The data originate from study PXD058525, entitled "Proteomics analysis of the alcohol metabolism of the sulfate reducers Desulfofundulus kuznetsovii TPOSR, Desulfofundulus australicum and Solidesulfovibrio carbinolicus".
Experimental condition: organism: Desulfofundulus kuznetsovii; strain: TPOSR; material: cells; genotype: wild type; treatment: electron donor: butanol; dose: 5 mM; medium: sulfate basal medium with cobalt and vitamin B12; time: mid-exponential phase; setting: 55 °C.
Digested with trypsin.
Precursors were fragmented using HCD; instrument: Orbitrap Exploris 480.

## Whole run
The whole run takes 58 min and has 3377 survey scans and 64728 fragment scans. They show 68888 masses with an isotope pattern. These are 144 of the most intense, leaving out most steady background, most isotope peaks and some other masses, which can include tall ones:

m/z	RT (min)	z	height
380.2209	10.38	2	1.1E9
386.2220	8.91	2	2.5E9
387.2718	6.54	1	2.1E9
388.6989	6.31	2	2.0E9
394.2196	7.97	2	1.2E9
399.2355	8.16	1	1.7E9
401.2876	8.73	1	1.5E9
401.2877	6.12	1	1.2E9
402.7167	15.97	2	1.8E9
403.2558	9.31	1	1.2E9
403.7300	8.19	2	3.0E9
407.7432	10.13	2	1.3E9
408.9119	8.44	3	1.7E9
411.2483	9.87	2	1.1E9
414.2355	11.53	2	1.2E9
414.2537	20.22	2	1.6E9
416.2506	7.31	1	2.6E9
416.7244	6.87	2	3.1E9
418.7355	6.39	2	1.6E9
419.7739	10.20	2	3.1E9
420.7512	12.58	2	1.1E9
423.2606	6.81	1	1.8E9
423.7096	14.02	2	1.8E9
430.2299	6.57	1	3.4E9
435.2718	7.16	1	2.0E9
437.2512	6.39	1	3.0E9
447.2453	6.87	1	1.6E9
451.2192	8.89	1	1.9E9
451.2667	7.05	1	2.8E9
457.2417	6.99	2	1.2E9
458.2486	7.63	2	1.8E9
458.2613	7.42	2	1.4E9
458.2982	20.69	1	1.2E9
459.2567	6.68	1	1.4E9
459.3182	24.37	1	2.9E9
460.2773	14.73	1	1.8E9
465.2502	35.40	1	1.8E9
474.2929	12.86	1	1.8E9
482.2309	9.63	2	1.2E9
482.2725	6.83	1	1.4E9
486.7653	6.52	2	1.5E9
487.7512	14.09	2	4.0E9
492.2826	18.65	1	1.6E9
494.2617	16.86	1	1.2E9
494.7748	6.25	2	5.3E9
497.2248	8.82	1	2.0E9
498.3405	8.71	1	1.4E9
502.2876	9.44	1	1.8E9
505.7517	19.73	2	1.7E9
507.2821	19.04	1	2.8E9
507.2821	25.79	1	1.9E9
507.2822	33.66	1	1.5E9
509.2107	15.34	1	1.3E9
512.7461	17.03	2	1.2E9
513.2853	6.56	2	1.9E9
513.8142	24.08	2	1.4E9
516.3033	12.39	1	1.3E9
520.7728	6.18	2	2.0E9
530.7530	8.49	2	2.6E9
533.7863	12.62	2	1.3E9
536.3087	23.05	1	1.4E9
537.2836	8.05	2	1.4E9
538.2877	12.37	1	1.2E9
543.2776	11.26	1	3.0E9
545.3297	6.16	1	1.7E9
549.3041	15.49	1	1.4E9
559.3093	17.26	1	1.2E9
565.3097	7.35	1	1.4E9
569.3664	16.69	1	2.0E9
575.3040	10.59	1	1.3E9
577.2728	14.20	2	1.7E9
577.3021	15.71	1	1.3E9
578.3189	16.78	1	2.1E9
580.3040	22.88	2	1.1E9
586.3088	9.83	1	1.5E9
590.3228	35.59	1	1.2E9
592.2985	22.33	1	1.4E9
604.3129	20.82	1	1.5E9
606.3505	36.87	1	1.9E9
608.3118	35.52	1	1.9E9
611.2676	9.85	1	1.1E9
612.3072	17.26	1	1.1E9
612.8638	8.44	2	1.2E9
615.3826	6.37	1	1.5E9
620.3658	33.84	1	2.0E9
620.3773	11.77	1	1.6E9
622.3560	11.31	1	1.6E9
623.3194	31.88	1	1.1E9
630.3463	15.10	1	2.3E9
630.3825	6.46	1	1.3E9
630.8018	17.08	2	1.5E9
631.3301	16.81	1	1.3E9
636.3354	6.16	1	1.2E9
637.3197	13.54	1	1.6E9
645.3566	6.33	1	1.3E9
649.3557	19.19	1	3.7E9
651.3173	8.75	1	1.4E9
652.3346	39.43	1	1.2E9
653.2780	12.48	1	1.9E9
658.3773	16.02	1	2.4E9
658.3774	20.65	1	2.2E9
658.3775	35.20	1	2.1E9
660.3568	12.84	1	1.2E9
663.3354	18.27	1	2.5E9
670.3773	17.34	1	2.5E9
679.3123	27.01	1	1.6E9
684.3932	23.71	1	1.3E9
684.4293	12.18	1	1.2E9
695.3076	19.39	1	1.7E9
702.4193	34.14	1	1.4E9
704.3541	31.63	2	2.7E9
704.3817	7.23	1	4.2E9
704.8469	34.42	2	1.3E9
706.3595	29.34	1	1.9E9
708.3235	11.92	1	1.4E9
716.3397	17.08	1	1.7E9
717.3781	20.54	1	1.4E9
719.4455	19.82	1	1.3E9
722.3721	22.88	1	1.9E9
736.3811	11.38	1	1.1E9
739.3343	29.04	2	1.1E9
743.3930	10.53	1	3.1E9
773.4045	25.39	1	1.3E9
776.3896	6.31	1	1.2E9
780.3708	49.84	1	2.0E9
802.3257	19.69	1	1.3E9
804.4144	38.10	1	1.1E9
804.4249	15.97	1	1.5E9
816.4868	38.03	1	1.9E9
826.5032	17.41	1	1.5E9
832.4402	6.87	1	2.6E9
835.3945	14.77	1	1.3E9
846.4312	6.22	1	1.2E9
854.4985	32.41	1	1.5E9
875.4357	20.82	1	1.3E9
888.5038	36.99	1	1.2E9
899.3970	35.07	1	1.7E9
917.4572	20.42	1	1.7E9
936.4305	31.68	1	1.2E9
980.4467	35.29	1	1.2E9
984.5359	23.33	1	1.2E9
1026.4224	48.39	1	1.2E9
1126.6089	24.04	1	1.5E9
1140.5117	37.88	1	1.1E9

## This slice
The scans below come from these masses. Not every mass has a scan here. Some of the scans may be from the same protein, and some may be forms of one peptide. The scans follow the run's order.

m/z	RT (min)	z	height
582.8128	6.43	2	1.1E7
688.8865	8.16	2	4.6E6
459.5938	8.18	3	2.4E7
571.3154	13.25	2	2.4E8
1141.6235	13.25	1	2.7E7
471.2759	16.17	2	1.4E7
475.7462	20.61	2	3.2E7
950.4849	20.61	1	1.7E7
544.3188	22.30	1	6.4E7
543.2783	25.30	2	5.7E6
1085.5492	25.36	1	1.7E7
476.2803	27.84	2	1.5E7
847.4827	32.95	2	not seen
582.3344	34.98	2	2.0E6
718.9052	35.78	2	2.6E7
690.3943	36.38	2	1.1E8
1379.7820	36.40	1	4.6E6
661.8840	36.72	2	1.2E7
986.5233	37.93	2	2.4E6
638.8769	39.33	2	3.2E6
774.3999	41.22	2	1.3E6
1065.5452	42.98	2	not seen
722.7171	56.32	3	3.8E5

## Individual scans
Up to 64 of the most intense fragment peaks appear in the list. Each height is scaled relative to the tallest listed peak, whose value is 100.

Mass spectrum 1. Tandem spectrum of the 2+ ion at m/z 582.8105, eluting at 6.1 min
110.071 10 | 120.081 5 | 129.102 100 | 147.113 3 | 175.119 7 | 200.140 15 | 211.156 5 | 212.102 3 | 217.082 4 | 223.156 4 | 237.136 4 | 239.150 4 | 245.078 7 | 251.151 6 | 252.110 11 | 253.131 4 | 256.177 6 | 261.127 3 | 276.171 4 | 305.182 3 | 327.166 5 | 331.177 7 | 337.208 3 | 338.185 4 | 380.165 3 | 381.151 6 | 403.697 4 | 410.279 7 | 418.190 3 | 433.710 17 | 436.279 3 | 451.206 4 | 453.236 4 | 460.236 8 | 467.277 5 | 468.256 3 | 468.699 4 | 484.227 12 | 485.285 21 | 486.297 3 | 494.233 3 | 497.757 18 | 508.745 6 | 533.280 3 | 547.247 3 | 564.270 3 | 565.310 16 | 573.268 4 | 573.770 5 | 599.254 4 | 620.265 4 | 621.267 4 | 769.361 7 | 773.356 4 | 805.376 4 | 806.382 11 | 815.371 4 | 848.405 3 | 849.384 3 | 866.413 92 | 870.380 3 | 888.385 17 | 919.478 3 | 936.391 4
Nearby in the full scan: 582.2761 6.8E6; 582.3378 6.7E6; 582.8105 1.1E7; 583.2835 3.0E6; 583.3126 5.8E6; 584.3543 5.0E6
Possible sequences:
1. VAKPGLDGHDR, probability 0.99
Fragment annotation: 175.119 -> y1, 484.227 -> y4, 599.254 -> y5, 769.361 -> y7, 866.413 -> y8, 433.710 -> y8^2+, 497.757 -> y9^2+, 533.280 -> y10^2+, 848.405 -> y8-H2O, 849.384 -> y8-NH3, 110.071 -> imm. H

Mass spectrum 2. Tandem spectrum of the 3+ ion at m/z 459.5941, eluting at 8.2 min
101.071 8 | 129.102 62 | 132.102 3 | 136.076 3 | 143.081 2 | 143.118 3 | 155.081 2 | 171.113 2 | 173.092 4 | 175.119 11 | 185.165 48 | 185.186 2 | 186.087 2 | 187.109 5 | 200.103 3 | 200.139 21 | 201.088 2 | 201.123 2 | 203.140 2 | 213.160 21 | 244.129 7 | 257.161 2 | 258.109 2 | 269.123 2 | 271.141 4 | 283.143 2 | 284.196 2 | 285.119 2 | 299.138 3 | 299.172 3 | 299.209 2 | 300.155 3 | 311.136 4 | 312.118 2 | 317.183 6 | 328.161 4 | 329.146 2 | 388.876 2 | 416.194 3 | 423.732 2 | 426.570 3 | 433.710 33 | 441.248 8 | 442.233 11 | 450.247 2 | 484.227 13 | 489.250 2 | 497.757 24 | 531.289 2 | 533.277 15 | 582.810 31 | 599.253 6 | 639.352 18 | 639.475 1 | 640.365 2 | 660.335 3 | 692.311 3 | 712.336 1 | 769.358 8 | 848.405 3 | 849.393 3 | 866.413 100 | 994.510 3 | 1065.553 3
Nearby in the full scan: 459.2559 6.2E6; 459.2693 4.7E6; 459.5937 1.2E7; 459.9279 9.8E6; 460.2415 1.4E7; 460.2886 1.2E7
Relative to scan 1, this peptide measures about 212.15 Da heavier. Shared peaks include that scan's y1, y4, y5, y7, y8, y8^2+, y9^2+ and y10^2+.
Possible sequences:
1. VLVAKPGLDGHDR, probability 0.99
Fragment annotation: 175.119 -> y1, 484.227 -> y4, 599.253 -> y5, 712.336 -> y6, 769.358 -> y7, 866.413 -> y8, 433.710 -> y8^2+, 994.510 -> y9, 497.757 -> y9^2+, 1065.553 -> y10, 533.277 -> y10^2+, 582.810 -> y11^2+, 388.876 -> y11^3+, 639.352 -> y12^2+, 426.570 -> y12^3+, 213.160 -> b2, 848.405 -> y8-H2O, 849.393 -> y8-NH3, 185.165 -> a2, 143.118 -> int(VA-CO), 155.081 -> int(PG), 171.113 -> int(VA), 200.139 -> int(AK), 284.196 -> int(LVA), 299.209 -> int(VAK)

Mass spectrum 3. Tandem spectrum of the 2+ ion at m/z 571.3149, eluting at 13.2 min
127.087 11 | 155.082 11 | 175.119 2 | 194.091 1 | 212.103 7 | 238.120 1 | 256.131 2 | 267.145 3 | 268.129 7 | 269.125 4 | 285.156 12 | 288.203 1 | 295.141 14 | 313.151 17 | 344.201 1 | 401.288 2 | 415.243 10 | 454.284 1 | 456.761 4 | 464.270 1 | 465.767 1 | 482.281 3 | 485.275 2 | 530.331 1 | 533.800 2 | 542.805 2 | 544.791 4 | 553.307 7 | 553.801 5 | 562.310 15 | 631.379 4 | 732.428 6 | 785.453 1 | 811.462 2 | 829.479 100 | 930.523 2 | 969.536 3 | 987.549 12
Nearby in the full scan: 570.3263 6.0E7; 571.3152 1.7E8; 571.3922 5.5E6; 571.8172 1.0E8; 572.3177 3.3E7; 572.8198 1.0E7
Possible sequences:
1. GPGTPTTEIIR, probability 0.99
Fragment annotation: 175.119 -> y1, 288.203 -> y2, 401.288 -> y3, 530.331 -> y4, 631.379 -> y5, 732.428 -> y6, 829.479 -> y7, 415.243 -> y7^2+, 930.523 -> y8, 465.767 -> y8^2+, 987.549 -> y9, 542.805 -> y10^2+, 155.082 -> b2, 212.103 -> b3, 313.151 -> b4, 811.462 -> y7-H2O, 456.761 -> y8-H2O^2+, 969.536 -> y9-H2O, 485.275 -> y9-H2O^2+, 533.800 -> y10-H2O^2+, 194.091 -> b3-H2O, 295.141 -> b4-H2O, 127.087 -> a2, 285.156 -> a4, 562.310 -> precursor-H2O^2+, 238.120 -> int(PGT-H2O), 256.131 -> int(PGT)

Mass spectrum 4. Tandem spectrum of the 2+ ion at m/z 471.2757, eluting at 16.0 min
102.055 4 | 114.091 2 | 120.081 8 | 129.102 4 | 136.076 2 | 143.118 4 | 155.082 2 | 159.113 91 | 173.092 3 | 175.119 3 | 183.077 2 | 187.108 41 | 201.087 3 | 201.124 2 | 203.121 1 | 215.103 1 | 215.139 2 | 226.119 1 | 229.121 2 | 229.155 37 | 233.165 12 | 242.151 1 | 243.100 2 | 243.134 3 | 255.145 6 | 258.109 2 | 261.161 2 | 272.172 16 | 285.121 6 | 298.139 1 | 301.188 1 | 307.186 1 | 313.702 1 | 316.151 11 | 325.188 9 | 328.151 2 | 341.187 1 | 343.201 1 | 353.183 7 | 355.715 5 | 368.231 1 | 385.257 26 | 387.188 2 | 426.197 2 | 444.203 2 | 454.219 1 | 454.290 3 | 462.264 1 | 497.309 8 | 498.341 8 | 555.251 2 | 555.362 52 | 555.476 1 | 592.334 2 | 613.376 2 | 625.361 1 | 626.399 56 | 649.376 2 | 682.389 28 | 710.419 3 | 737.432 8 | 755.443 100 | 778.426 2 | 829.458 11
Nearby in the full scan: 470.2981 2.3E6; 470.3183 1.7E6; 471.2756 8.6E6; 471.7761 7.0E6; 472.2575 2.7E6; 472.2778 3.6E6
Possible sequences:
1. SVEAGILPR, probability 0.99
Fragment annotation: 175.119 -> y1, 272.172 -> y2, 385.257 -> y3, 498.341 -> y4, 555.362 -> y5, 626.399 -> y6, 313.702 -> y6^2+, 755.443 -> y7, 187.108 -> b2, 316.151 -> b3, 387.188 -> b4, 255.145 -> y2-NH3, 368.231 -> y3-NH3, 737.432 -> y7-H2O, 298.139 -> b3-H2O, 426.197 -> b5-H2O, 159.113 -> a2, 173.092 -> int(EA-CO), 183.077 -> int(EA-H2O), 201.087 -> int(EA), 242.151 -> int(AGI), 258.109 -> int(EAG), 102.055 -> imm. E

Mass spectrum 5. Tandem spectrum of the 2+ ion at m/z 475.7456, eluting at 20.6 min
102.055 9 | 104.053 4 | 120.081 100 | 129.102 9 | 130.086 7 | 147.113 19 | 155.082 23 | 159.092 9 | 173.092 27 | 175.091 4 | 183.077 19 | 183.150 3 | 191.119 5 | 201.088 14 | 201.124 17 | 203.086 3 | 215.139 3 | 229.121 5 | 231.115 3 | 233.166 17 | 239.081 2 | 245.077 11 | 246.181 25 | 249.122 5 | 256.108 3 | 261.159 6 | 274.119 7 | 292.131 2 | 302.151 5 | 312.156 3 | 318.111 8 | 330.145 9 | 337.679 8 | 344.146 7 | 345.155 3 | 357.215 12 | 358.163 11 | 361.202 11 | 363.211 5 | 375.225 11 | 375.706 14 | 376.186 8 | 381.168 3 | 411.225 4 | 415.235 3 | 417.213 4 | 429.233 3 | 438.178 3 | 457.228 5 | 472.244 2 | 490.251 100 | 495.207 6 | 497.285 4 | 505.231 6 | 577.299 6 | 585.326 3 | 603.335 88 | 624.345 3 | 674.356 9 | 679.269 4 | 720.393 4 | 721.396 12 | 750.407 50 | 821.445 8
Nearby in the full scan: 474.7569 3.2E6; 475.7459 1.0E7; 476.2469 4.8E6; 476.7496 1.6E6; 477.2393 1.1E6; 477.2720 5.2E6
Possible sequences:
1. EAFLDEVK, probability 0.99
Fragment annotation: 147.113 -> y1, 246.181 -> y2, 375.225 -> y3, 490.251 -> y4, 603.335 -> y5, 750.407 -> y6, 375.706 -> y6^2+, 821.445 -> y7, 411.225 -> y7^2+, 201.088 -> b2, 129.102 -> y1-H2O, 130.086 -> y1-NH3, 357.215 -> y3-H2O, 472.244 -> y4-H2O, 585.326 -> y5-H2O, 183.077 -> b2-H2O, 330.145 -> b3-H2O, 102.055 -> a1, 173.092 -> a2, 233.166 -> int(FL-CO), 245.077 -> int(DE), 261.159 -> int(FL), 344.146 -> int(DEV), 358.163 -> int(LDE), 376.186 -> int(FLD), 457.228 -> int(LDEV), 505.231 -> int(FLDE), 120.081 -> imm. F

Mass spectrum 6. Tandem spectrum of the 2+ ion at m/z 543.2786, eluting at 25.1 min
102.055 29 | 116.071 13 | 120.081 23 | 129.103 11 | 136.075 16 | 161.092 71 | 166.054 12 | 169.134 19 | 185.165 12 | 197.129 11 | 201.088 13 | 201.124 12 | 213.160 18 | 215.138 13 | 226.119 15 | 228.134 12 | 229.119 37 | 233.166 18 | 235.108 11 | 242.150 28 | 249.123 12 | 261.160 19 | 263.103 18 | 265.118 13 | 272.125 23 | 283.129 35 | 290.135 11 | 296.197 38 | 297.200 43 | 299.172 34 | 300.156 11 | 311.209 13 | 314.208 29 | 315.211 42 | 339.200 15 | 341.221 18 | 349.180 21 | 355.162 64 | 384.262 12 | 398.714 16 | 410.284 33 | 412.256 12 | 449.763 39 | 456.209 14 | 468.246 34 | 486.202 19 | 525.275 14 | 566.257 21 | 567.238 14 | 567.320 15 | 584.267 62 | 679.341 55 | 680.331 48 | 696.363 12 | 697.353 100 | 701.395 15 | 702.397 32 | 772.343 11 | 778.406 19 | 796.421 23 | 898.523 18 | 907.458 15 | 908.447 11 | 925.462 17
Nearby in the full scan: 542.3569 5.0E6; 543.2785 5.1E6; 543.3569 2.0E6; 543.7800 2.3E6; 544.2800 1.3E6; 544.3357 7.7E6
Possible sequences:
1. QTPEQIVEAA, probability 0.99
Fragment annotation: 161.092 -> y2, 290.135 -> y3, 456.209 -> b4, 584.267 -> b5, 697.353 -> b6, 796.421 -> b7, 925.462 -> b8, 272.125 -> y3-H2O, 566.257 -> b5-H2O, 567.238 -> b5-NH3, 679.341 -> b6-H2O, 680.331 -> b6-NH3, 778.406 -> b7-H2O, 907.458 -> b8-H2O, 299.172 -> a3, 300.156 -> int(VEA), 341.221 -> int(QIV), 355.162 -> int(PEQ), 468.246 -> int(PEQI), 102.055 -> imm. E

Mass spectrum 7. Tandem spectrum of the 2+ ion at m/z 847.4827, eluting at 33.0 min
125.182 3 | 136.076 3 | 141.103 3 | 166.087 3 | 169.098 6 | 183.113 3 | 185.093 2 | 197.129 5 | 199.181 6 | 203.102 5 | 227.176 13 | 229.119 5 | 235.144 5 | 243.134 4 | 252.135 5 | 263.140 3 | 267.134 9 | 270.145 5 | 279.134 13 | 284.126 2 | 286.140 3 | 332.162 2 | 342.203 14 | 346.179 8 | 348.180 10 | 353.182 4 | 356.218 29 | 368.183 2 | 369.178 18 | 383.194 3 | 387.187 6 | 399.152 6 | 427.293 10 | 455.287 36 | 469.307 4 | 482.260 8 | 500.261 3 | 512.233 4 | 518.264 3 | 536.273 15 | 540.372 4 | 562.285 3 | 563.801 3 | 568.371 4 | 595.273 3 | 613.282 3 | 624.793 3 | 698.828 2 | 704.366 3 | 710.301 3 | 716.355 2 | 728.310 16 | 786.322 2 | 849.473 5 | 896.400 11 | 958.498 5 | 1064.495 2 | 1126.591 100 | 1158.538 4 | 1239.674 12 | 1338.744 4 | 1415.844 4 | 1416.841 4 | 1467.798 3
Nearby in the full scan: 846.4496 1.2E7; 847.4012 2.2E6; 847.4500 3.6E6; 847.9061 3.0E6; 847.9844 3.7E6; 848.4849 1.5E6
Possible sequences:
1. ILEVIPAPRPELSPY, probability 0.90
Fragment annotation: 279.134 -> y2, 958.498 -> y8, 1126.591 -> y10, 563.801 -> y10^2+, 1239.674 -> y11, 1338.744 -> y12, 1467.798 -> y13, 227.176 -> b2, 356.218 -> b3, 455.287 -> b4, 568.371 -> b5, 199.181 -> a2, 427.293 -> a4, 540.372 -> a5, 141.103 -> int(PA-CO), 169.098 -> int(PA), 185.093 -> int(SP), 229.119 -> int(EV), 243.134 -> int(LE), 342.203 -> int(LEV), 136.076 -> imm. Y

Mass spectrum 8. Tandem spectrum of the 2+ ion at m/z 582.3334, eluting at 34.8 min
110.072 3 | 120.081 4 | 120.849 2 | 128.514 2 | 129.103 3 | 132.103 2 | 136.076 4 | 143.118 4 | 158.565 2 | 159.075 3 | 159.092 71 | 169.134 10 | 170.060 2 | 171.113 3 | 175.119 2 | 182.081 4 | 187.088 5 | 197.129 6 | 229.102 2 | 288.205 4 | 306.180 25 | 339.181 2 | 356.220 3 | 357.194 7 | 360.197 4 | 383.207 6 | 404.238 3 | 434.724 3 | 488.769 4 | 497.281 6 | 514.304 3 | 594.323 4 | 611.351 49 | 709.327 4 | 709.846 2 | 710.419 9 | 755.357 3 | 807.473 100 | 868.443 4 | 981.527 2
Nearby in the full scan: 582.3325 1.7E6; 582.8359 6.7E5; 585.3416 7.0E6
Possible sequences:
1. GLWPVPPELR, probability 0.99
Fragment annotation: 175.119 -> y1, 288.205 -> y2, 514.304 -> y4, 611.351 -> y5, 306.180 -> y5^2+, 710.419 -> y6, 807.473 -> y7, 404.238 -> y7^2+, 497.281 -> y8^2+, 171.113 -> b2, 357.194 -> b3, 594.323 -> y5-NH3, 488.769 -> y8-NH3^2+, 339.181 -> b3-H2O, 143.118 -> a2, 169.134 -> int(PV-CO), 197.129 -> int(PV), 383.207 -> int(WPV), 159.092 -> imm. W

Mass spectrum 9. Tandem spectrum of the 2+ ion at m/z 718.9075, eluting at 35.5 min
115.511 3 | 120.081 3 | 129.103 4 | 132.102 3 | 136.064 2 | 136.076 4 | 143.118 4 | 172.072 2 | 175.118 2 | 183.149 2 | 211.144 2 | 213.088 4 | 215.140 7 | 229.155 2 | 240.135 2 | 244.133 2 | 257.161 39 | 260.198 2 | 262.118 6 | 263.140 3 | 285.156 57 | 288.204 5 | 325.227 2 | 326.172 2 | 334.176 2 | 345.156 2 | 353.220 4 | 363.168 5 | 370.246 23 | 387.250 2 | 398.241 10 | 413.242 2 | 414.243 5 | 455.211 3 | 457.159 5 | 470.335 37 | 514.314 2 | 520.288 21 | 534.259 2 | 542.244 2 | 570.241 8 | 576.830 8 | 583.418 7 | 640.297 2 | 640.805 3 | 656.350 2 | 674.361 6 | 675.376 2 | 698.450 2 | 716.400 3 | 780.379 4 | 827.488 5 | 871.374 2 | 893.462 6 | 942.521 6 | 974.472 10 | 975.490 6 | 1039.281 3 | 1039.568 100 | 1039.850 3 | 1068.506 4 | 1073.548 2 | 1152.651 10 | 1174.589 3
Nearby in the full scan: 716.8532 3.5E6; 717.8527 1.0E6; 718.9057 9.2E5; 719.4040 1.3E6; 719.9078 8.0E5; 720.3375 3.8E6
Possible sequences:
1. GGGIIPDEDIPLLK, probability 0.99
Fragment annotation: 260.198 -> y2, 470.335 -> y4, 583.418 -> y5, 698.450 -> y6, 827.488 -> y7, 942.521 -> y8, 1039.568 -> y9, 520.288 -> y9^2+, 1152.651 -> y10, 576.830 -> y10^2+, 172.072 -> b3, 285.156 -> b4, 398.241 -> b5, 129.103 -> y1-H2O, 257.161 -> a4, 370.246 -> a5, 183.149 -> int(IP-CO), 211.144 -> int(IP), 213.088 -> int(PD), 326.172 -> int(IPD), 457.159 -> int(PDED), 570.241 -> int(PDEDI)

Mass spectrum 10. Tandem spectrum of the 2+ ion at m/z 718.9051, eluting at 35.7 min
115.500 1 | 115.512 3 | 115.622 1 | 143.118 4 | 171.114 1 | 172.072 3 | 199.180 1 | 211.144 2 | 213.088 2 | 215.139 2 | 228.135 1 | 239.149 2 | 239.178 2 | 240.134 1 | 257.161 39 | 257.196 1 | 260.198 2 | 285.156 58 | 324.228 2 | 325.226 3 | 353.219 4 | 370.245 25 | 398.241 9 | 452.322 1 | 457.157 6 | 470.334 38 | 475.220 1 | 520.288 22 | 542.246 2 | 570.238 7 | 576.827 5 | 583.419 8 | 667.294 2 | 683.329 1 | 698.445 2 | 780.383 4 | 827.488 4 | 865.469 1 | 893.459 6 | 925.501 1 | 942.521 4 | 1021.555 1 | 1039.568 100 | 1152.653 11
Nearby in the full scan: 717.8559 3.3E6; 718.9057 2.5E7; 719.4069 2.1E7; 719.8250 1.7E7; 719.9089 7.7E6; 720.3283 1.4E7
Same precursor as scan 9 and at about the same time. Shared peaks include scan 9's y5, y6, y7, y8, y9, y9^2+, y10 and y10^2+.
Possible sequences:
1. GGGIIPDEDIPLLK, probability 0.99
Fragment annotation: 260.198 -> y2, 470.334 -> y4, 583.419 -> y5, 698.445 -> y6, 827.488 -> y7, 942.521 -> y8, 1039.568 -> y9, 520.288 -> y9^2+, 1152.653 -> y10, 576.827 -> y10^2+, 172.072 -> b3, 285.156 -> b4, 398.241 -> b5, 452.322 -> y4-H2O, 1021.555 -> y9-H2O, 257.161 -> a4, 370.245 -> a5, 143.118 -> int(GI-CO), 171.114 -> int(GI), 211.144 -> int(IP), 213.088 -> int(PD), 228.135 -> int(GGI), 324.228 -> int(IIP), 457.157 -> int(PDED), 570.238 -> int(PDEDI), 667.294 -> int(PDEDIP)

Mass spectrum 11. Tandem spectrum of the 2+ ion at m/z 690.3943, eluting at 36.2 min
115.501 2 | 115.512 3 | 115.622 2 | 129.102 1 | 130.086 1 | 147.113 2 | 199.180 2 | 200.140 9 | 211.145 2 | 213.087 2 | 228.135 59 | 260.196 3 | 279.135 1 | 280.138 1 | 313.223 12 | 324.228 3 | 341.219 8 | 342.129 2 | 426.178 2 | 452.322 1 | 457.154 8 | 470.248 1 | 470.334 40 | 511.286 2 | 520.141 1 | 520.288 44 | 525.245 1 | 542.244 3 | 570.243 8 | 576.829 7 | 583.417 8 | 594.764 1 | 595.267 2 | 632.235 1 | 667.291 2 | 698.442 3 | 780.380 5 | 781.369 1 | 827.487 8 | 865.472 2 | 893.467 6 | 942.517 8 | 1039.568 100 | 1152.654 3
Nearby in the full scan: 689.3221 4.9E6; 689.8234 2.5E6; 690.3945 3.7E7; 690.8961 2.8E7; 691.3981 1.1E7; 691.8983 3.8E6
Compared with scan 10, this peptide measures about 57.02 Da lighter. Recurring here: scan 10's y5, y6, y7, y8, y9, y9^2+, y10 and y10^2+. Moved by the same mass: that scan's b4 to 228.135 (b3 here), b5 to 341.219 (b4 here).
Possible sequences:
1. GGIIPDEDIPLLK, probability 0.99
Fragment annotation: 147.113 -> y1, 260.196 -> y2, 470.334 -> y4, 583.417 -> y5, 698.442 -> y6, 827.487 -> y7, 942.517 -> y8, 1039.568 -> y9, 520.288 -> y9^2+, 1152.654 -> y10, 576.829 -> y10^2+, 228.135 -> b3, 341.219 -> b4, 129.102 -> y1-H2O, 130.086 -> y1-NH3, 452.322 -> y4-H2O, 511.286 -> y9-H2O^2+, 200.140 -> a3, 313.223 -> a4, 211.145 -> int(IP), 213.087 -> int(PD), 324.228 -> int(IIP), 342.129 -> int(PDE), 457.154 -> int(PDED), 570.243 -> int(PDEDI), 667.291 -> int(PDEDIP)

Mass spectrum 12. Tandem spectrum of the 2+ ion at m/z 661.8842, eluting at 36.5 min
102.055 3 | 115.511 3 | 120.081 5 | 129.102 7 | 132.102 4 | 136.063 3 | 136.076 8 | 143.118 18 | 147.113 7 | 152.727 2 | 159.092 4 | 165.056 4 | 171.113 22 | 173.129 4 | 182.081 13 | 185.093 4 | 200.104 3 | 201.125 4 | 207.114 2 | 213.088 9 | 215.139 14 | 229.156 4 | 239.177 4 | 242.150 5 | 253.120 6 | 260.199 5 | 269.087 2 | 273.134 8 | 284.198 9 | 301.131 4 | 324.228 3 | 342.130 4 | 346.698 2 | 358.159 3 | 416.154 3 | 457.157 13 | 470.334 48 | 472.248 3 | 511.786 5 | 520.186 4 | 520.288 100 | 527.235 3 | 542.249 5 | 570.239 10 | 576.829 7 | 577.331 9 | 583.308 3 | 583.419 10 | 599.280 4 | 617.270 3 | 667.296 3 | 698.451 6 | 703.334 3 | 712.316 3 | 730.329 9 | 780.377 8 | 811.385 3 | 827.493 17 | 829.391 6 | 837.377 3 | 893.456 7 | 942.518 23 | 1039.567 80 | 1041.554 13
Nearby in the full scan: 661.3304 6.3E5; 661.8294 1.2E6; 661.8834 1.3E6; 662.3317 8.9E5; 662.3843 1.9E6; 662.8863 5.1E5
Compared with scan 11, the neutral mass is about 57.02 Da lighter. Shared peaks include scan 11's y4, y5, y6, y7, y8, y9, y9^2+ and y10^2+. Moved by the same mass: that scan's b3 to 171.113 (b2 here), b4 to 284.198 (b3 here).
Possible sequences:
1. GIIPDEDIPLLK, probability 0.99
Fragment annotation: 147.113 -> y1, 260.199 -> y2, 470.334 -> y4, 583.419 -> y5, 698.451 -> y6, 827.493 -> y7, 942.518 -> y8, 1039.567 -> y9, 520.288 -> y9^2+, 576.829 -> y10^2+, 171.113 -> b2, 284.198 -> b3, 129.102 -> y1-H2O, 143.118 -> a2, 185.093 -> int(PD-CO), 213.088 -> int(PD), 324.228 -> int(IIP), 342.130 -> int(PDE), 358.159 -> int(EDI), 457.157 -> int(PDED), 570.239 -> int(PDEDI), 667.296 -> int(PDEDIP), 102.055 -> imm. E, 577.331 -> y10^2+ iso1

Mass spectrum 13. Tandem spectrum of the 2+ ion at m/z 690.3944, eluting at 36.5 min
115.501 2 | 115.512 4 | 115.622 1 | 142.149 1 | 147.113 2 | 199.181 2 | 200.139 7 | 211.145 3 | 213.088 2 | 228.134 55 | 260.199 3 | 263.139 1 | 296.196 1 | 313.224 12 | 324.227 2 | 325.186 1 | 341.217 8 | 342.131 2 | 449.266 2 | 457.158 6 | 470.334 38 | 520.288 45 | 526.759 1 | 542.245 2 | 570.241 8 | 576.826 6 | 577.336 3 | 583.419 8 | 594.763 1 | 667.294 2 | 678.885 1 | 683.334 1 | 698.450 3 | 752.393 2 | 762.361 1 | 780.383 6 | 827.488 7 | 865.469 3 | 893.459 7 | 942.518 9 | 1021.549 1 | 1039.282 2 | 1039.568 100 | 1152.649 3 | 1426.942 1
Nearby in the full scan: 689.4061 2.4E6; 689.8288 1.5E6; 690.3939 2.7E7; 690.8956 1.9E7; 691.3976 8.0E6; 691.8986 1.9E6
Same precursor as scan 11 and at about the same time. Recurring here: scan 11's y5, y6, y7, y8, y9, y9^2+, y10 and y10^2+.
Possible sequences:
1. GGIIPDEDIPLLK, probability 0.99
Fragment annotation: 147.113 -> y1, 260.199 -> y2, 470.334 -> y4, 583.419 -> y5, 698.450 -> y6, 827.488 -> y7, 942.518 -> y8, 1039.568 -> y9, 520.288 -> y9^2+, 1152.649 -> y10, 576.826 -> y10^2+, 228.134 -> b3, 341.217 -> b4, 1021.549 -> y9-H2O, 200.139 -> a3, 313.224 -> a4, 211.145 -> int(IP), 213.088 -> int(PD), 324.227 -> int(IIP), 342.131 -> int(PDE), 457.158 -> int(PDED), 570.241 -> int(PDEDI), 667.294 -> int(PDEDIP)

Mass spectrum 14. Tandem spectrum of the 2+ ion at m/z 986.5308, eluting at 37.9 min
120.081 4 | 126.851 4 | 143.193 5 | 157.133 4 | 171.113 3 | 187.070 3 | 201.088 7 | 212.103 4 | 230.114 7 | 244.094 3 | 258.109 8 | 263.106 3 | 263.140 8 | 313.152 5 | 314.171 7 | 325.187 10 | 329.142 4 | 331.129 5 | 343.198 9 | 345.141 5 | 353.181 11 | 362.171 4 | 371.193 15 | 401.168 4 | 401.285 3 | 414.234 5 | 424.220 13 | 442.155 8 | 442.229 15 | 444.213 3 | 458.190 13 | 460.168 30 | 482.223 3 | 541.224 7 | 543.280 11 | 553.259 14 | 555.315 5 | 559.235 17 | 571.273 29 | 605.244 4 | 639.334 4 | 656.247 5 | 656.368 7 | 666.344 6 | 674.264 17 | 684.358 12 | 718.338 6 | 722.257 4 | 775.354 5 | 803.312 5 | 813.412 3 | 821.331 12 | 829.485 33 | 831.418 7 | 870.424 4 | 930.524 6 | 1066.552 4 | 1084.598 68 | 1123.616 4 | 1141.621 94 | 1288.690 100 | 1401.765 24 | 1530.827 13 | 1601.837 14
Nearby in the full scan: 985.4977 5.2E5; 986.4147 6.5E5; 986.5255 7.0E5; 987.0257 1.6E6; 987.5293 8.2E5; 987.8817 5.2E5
Relative to scan 3, this peptide measures about 830.43 Da heavier. Shared peaks include scan 3's y3, y7 and y8.
Possible sequences:
1. EAGIAEIFGPGTPTTEIIR, probability 0.90
Fragment annotation: 401.285 -> y3, 829.485 -> y7, 930.524 -> y8, 1084.598 -> y10, 1141.621 -> y11, 1288.690 -> y12, 1401.765 -> y13, 1530.827 -> y14, 1601.837 -> y15, 201.088 -> b2, 258.109 -> b3, 371.193 -> b4, 442.229 -> b5, 571.273 -> b6, 684.358 -> b7, 831.418 -> b8, 1123.616 -> y11-H2O, 353.181 -> b4-H2O, 424.220 -> b5-H2O, 553.259 -> b6-H2O, 666.344 -> b7-H2O, 813.412 -> b8-H2O, 870.424 -> b9-H2O, 230.114 -> a3, 343.198 -> a4, 414.234 -> a5, 543.280 -> a6, 171.113 -> int(GI), 212.103 -> int(GPG), 313.152 -> int(GPGT), 314.171 -> int(IAE), 120.081 -> imm. F

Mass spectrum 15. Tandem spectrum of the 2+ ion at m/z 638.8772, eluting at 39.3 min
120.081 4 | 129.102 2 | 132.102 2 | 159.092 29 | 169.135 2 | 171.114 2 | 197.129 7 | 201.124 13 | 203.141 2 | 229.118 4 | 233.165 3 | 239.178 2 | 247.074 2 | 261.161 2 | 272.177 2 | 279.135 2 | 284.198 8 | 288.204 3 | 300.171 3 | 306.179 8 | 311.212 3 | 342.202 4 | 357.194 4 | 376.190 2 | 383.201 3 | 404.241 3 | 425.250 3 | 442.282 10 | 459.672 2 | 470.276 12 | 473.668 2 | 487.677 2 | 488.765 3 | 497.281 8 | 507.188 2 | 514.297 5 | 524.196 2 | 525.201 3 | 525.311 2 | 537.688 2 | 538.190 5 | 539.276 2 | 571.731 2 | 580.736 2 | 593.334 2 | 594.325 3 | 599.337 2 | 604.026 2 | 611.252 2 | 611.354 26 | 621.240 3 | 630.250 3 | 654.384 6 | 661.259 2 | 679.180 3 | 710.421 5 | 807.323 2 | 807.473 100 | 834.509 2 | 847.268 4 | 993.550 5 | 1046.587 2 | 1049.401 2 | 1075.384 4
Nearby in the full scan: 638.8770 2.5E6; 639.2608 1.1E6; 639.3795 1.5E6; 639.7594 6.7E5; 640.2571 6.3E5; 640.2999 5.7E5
Relative to scan 8, this peptide measures about 113.09 Da heavier. The peaks in common include that scan's y2, y4, y5, y5^2+, y6, y7, y7^2+ and y8^2+. Shifted by that mass: scan 8's b2 to 284.198 (b3 here), b3 to 470.276 (b4 here).
Possible sequences:
1. LGLWPVPPELR, probability 0.99
Fragment annotation: 288.204 -> y2, 514.297 -> y4, 611.354 -> y5, 306.179 -> y5^2+, 710.421 -> y6, 807.473 -> y7, 404.241 -> y7^2+, 993.550 -> y8, 497.281 -> y8^2+, 171.114 -> b2, 284.198 -> b3, 470.276 -> b4, 593.334 -> y5-H2O, 594.325 -> y5-NH3, 488.765 -> y8-NH3^2+, 442.282 -> a4, 169.135 -> int(PV-CO), 197.129 -> int(PV), 272.177 -> int(LW-CO), 300.171 -> int(LW), 357.194 -> int(GLW), 159.092 -> imm. W

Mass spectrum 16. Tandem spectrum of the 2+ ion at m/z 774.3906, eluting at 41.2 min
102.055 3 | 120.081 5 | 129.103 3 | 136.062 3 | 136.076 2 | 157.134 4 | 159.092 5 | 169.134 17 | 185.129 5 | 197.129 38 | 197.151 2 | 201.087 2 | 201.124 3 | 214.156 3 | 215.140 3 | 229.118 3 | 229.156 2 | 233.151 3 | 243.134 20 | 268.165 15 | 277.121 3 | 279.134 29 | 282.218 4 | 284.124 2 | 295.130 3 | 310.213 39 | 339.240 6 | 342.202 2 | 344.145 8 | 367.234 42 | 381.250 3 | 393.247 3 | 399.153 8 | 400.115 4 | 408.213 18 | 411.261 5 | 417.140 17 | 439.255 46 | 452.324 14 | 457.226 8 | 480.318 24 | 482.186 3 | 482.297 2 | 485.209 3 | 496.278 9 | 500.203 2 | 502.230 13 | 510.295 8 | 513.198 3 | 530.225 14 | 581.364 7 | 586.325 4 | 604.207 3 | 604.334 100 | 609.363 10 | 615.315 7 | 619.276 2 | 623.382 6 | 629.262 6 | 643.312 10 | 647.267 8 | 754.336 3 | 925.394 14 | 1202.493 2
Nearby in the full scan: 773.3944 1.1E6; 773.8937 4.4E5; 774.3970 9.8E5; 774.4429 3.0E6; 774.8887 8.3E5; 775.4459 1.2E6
Possible sequences: unidentified

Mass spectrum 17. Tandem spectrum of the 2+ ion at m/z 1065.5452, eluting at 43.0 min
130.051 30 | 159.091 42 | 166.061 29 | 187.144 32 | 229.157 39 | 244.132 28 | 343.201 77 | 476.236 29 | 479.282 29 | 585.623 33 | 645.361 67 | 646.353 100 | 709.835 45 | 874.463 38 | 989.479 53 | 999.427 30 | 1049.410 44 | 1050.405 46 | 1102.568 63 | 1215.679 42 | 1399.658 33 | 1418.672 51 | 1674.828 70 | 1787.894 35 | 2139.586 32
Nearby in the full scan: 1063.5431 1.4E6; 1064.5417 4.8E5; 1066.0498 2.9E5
Possible sequences:
1. TLGAISDEQILDDLGIEEAK, probability 0.90
Fragment annotation: 476.236 -> y4, 646.353 -> y6, 874.463 -> y8, 989.479 -> y9, 1102.568 -> y10, 1215.679 -> y11, 1674.828 -> y15, 1787.894 -> y16, 343.201 -> b4, 187.144 -> a2

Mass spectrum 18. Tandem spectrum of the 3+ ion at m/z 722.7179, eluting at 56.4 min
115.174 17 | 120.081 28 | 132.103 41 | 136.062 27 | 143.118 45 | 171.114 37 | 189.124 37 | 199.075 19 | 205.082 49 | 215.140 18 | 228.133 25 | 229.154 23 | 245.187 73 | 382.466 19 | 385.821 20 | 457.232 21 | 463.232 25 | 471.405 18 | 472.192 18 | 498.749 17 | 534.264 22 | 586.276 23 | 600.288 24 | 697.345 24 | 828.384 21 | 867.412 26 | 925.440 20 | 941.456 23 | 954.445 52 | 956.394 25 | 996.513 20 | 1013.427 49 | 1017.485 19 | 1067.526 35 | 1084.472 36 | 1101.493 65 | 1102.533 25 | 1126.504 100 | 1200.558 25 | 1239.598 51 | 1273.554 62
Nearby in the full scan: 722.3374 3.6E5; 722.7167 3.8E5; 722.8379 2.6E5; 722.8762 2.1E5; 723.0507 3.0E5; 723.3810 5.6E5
Possible sequences:
1. QTPEQIVEAALQEDVQVVGL, probability 0.75
2. something unlisted, probability 0.25
Fragment annotation: 132.103 -> y1, 189.124 -> y2, 697.345 -> b6, 996.513 -> b9, 1067.526 -> b10, 171.114 -> y2-H2O

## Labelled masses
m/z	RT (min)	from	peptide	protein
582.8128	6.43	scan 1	VAKPGLDGHDR	Methylmalonyl-CoA mutase, C-terminal domain (A0A1M6BJQ0)
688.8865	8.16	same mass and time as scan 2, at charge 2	VLVAKPGLDGHDR	Methylmalonyl-CoA mutase, C-terminal domain (A0A1M6BJQ0)
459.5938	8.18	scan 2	VLVAKPGLDGHDR	Methylmalonyl-CoA mutase, C-terminal domain (A0A1M6BJQ0)
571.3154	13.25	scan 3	GPGTPTTEIIR	Methylmalonyl-CoA mutase, C-terminal domain (A0A1M6BJQ0)
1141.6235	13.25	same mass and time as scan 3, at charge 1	GPGTPTTEIIR	Methylmalonyl-CoA mutase, C-terminal domain (A0A1M6BJQ0)
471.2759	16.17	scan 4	SVEAGILPR	pnp
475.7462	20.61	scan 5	EAFLDEVK	pnp
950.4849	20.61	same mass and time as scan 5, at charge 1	EAFLDEVK	pnp
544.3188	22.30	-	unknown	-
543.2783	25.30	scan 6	QTPEQIVEAA	Methylmalonyl-CoA mutase, C-terminal domain (A0A1M6BJQ0)
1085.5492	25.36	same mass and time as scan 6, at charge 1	QTPEQIVEAA	Methylmalonyl-CoA mutase, C-terminal domain (A0A1M6BJQ0)
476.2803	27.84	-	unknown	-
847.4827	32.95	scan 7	ILEVIPAPRPELSPY	pnp
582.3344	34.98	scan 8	GLWPVPPELR	DNA-directed DNA polymerase (A0A1M6F6J7)
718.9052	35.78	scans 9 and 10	GGGIIPDEDIPLLK	Methylmalonyl-CoA mutase, C-terminal domain (A0A1M6BJQ0)
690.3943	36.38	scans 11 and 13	GGIIPDEDIPLLK	Methylmalonyl-CoA mutase, C-terminal domain (A0A1M6BJQ0)
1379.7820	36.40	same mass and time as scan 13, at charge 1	GGIIPDEDIPLLK	Methylmalonyl-CoA mutase, C-terminal domain (A0A1M6BJQ0)
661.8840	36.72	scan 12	GIIPDEDIPLLK	Methylmalonyl-CoA mutase, C-terminal domain (A0A1M6BJQ0)
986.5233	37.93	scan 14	EAGIAEIFGPGTPTTEIIR	Methylmalonyl-CoA mutase, C-terminal domain (A0A1M6BJQ0)
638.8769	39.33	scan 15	LGLWPVPPELR	DNA-directed DNA polymerase (A0A1M6F6J7)
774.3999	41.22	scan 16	unknown	-
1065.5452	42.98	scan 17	TLGAISDEQILDDLGIEEAK	pnp
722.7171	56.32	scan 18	QTPEQIVEAALQEDVQVVGL (uncertain)	Methylmalonyl-CoA mutase, C-terminal domain (A0A1M6BJQ0), if the peptide is right

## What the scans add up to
- Scans 1, 2, 3, 6, 9, 10, 11, 12, 13 and 14: 8 peptides of Methylmalonyl-CoA mutase, C-terminal domain (SAMN02745219_00419, A0A1M6BJQ0, Desulfofundulus thermosubterraneus). These scans cover residues 8-20, 43-52 and 92-124 of its 141 residues. Scan 18 may belong here too.
- Scans 4, 5, 7 and 17: 4 peptides of Polyribonucleotide nucleotidyltransferase (pnp, A0A1M6B5I4, Desulfofundulus thermosubterraneus). These scans cover residues 279-286, 339-347, 366-385 and 548-562 of its 731 residues.
- Scans 8 and 15: 2 peptides of DNA-directed DNA polymerase (SAMN02745219_01380, A0A1M6F6J7, Desulfofundulus thermosubterraneus). These scans cover residues 323-333 of its 593 residues.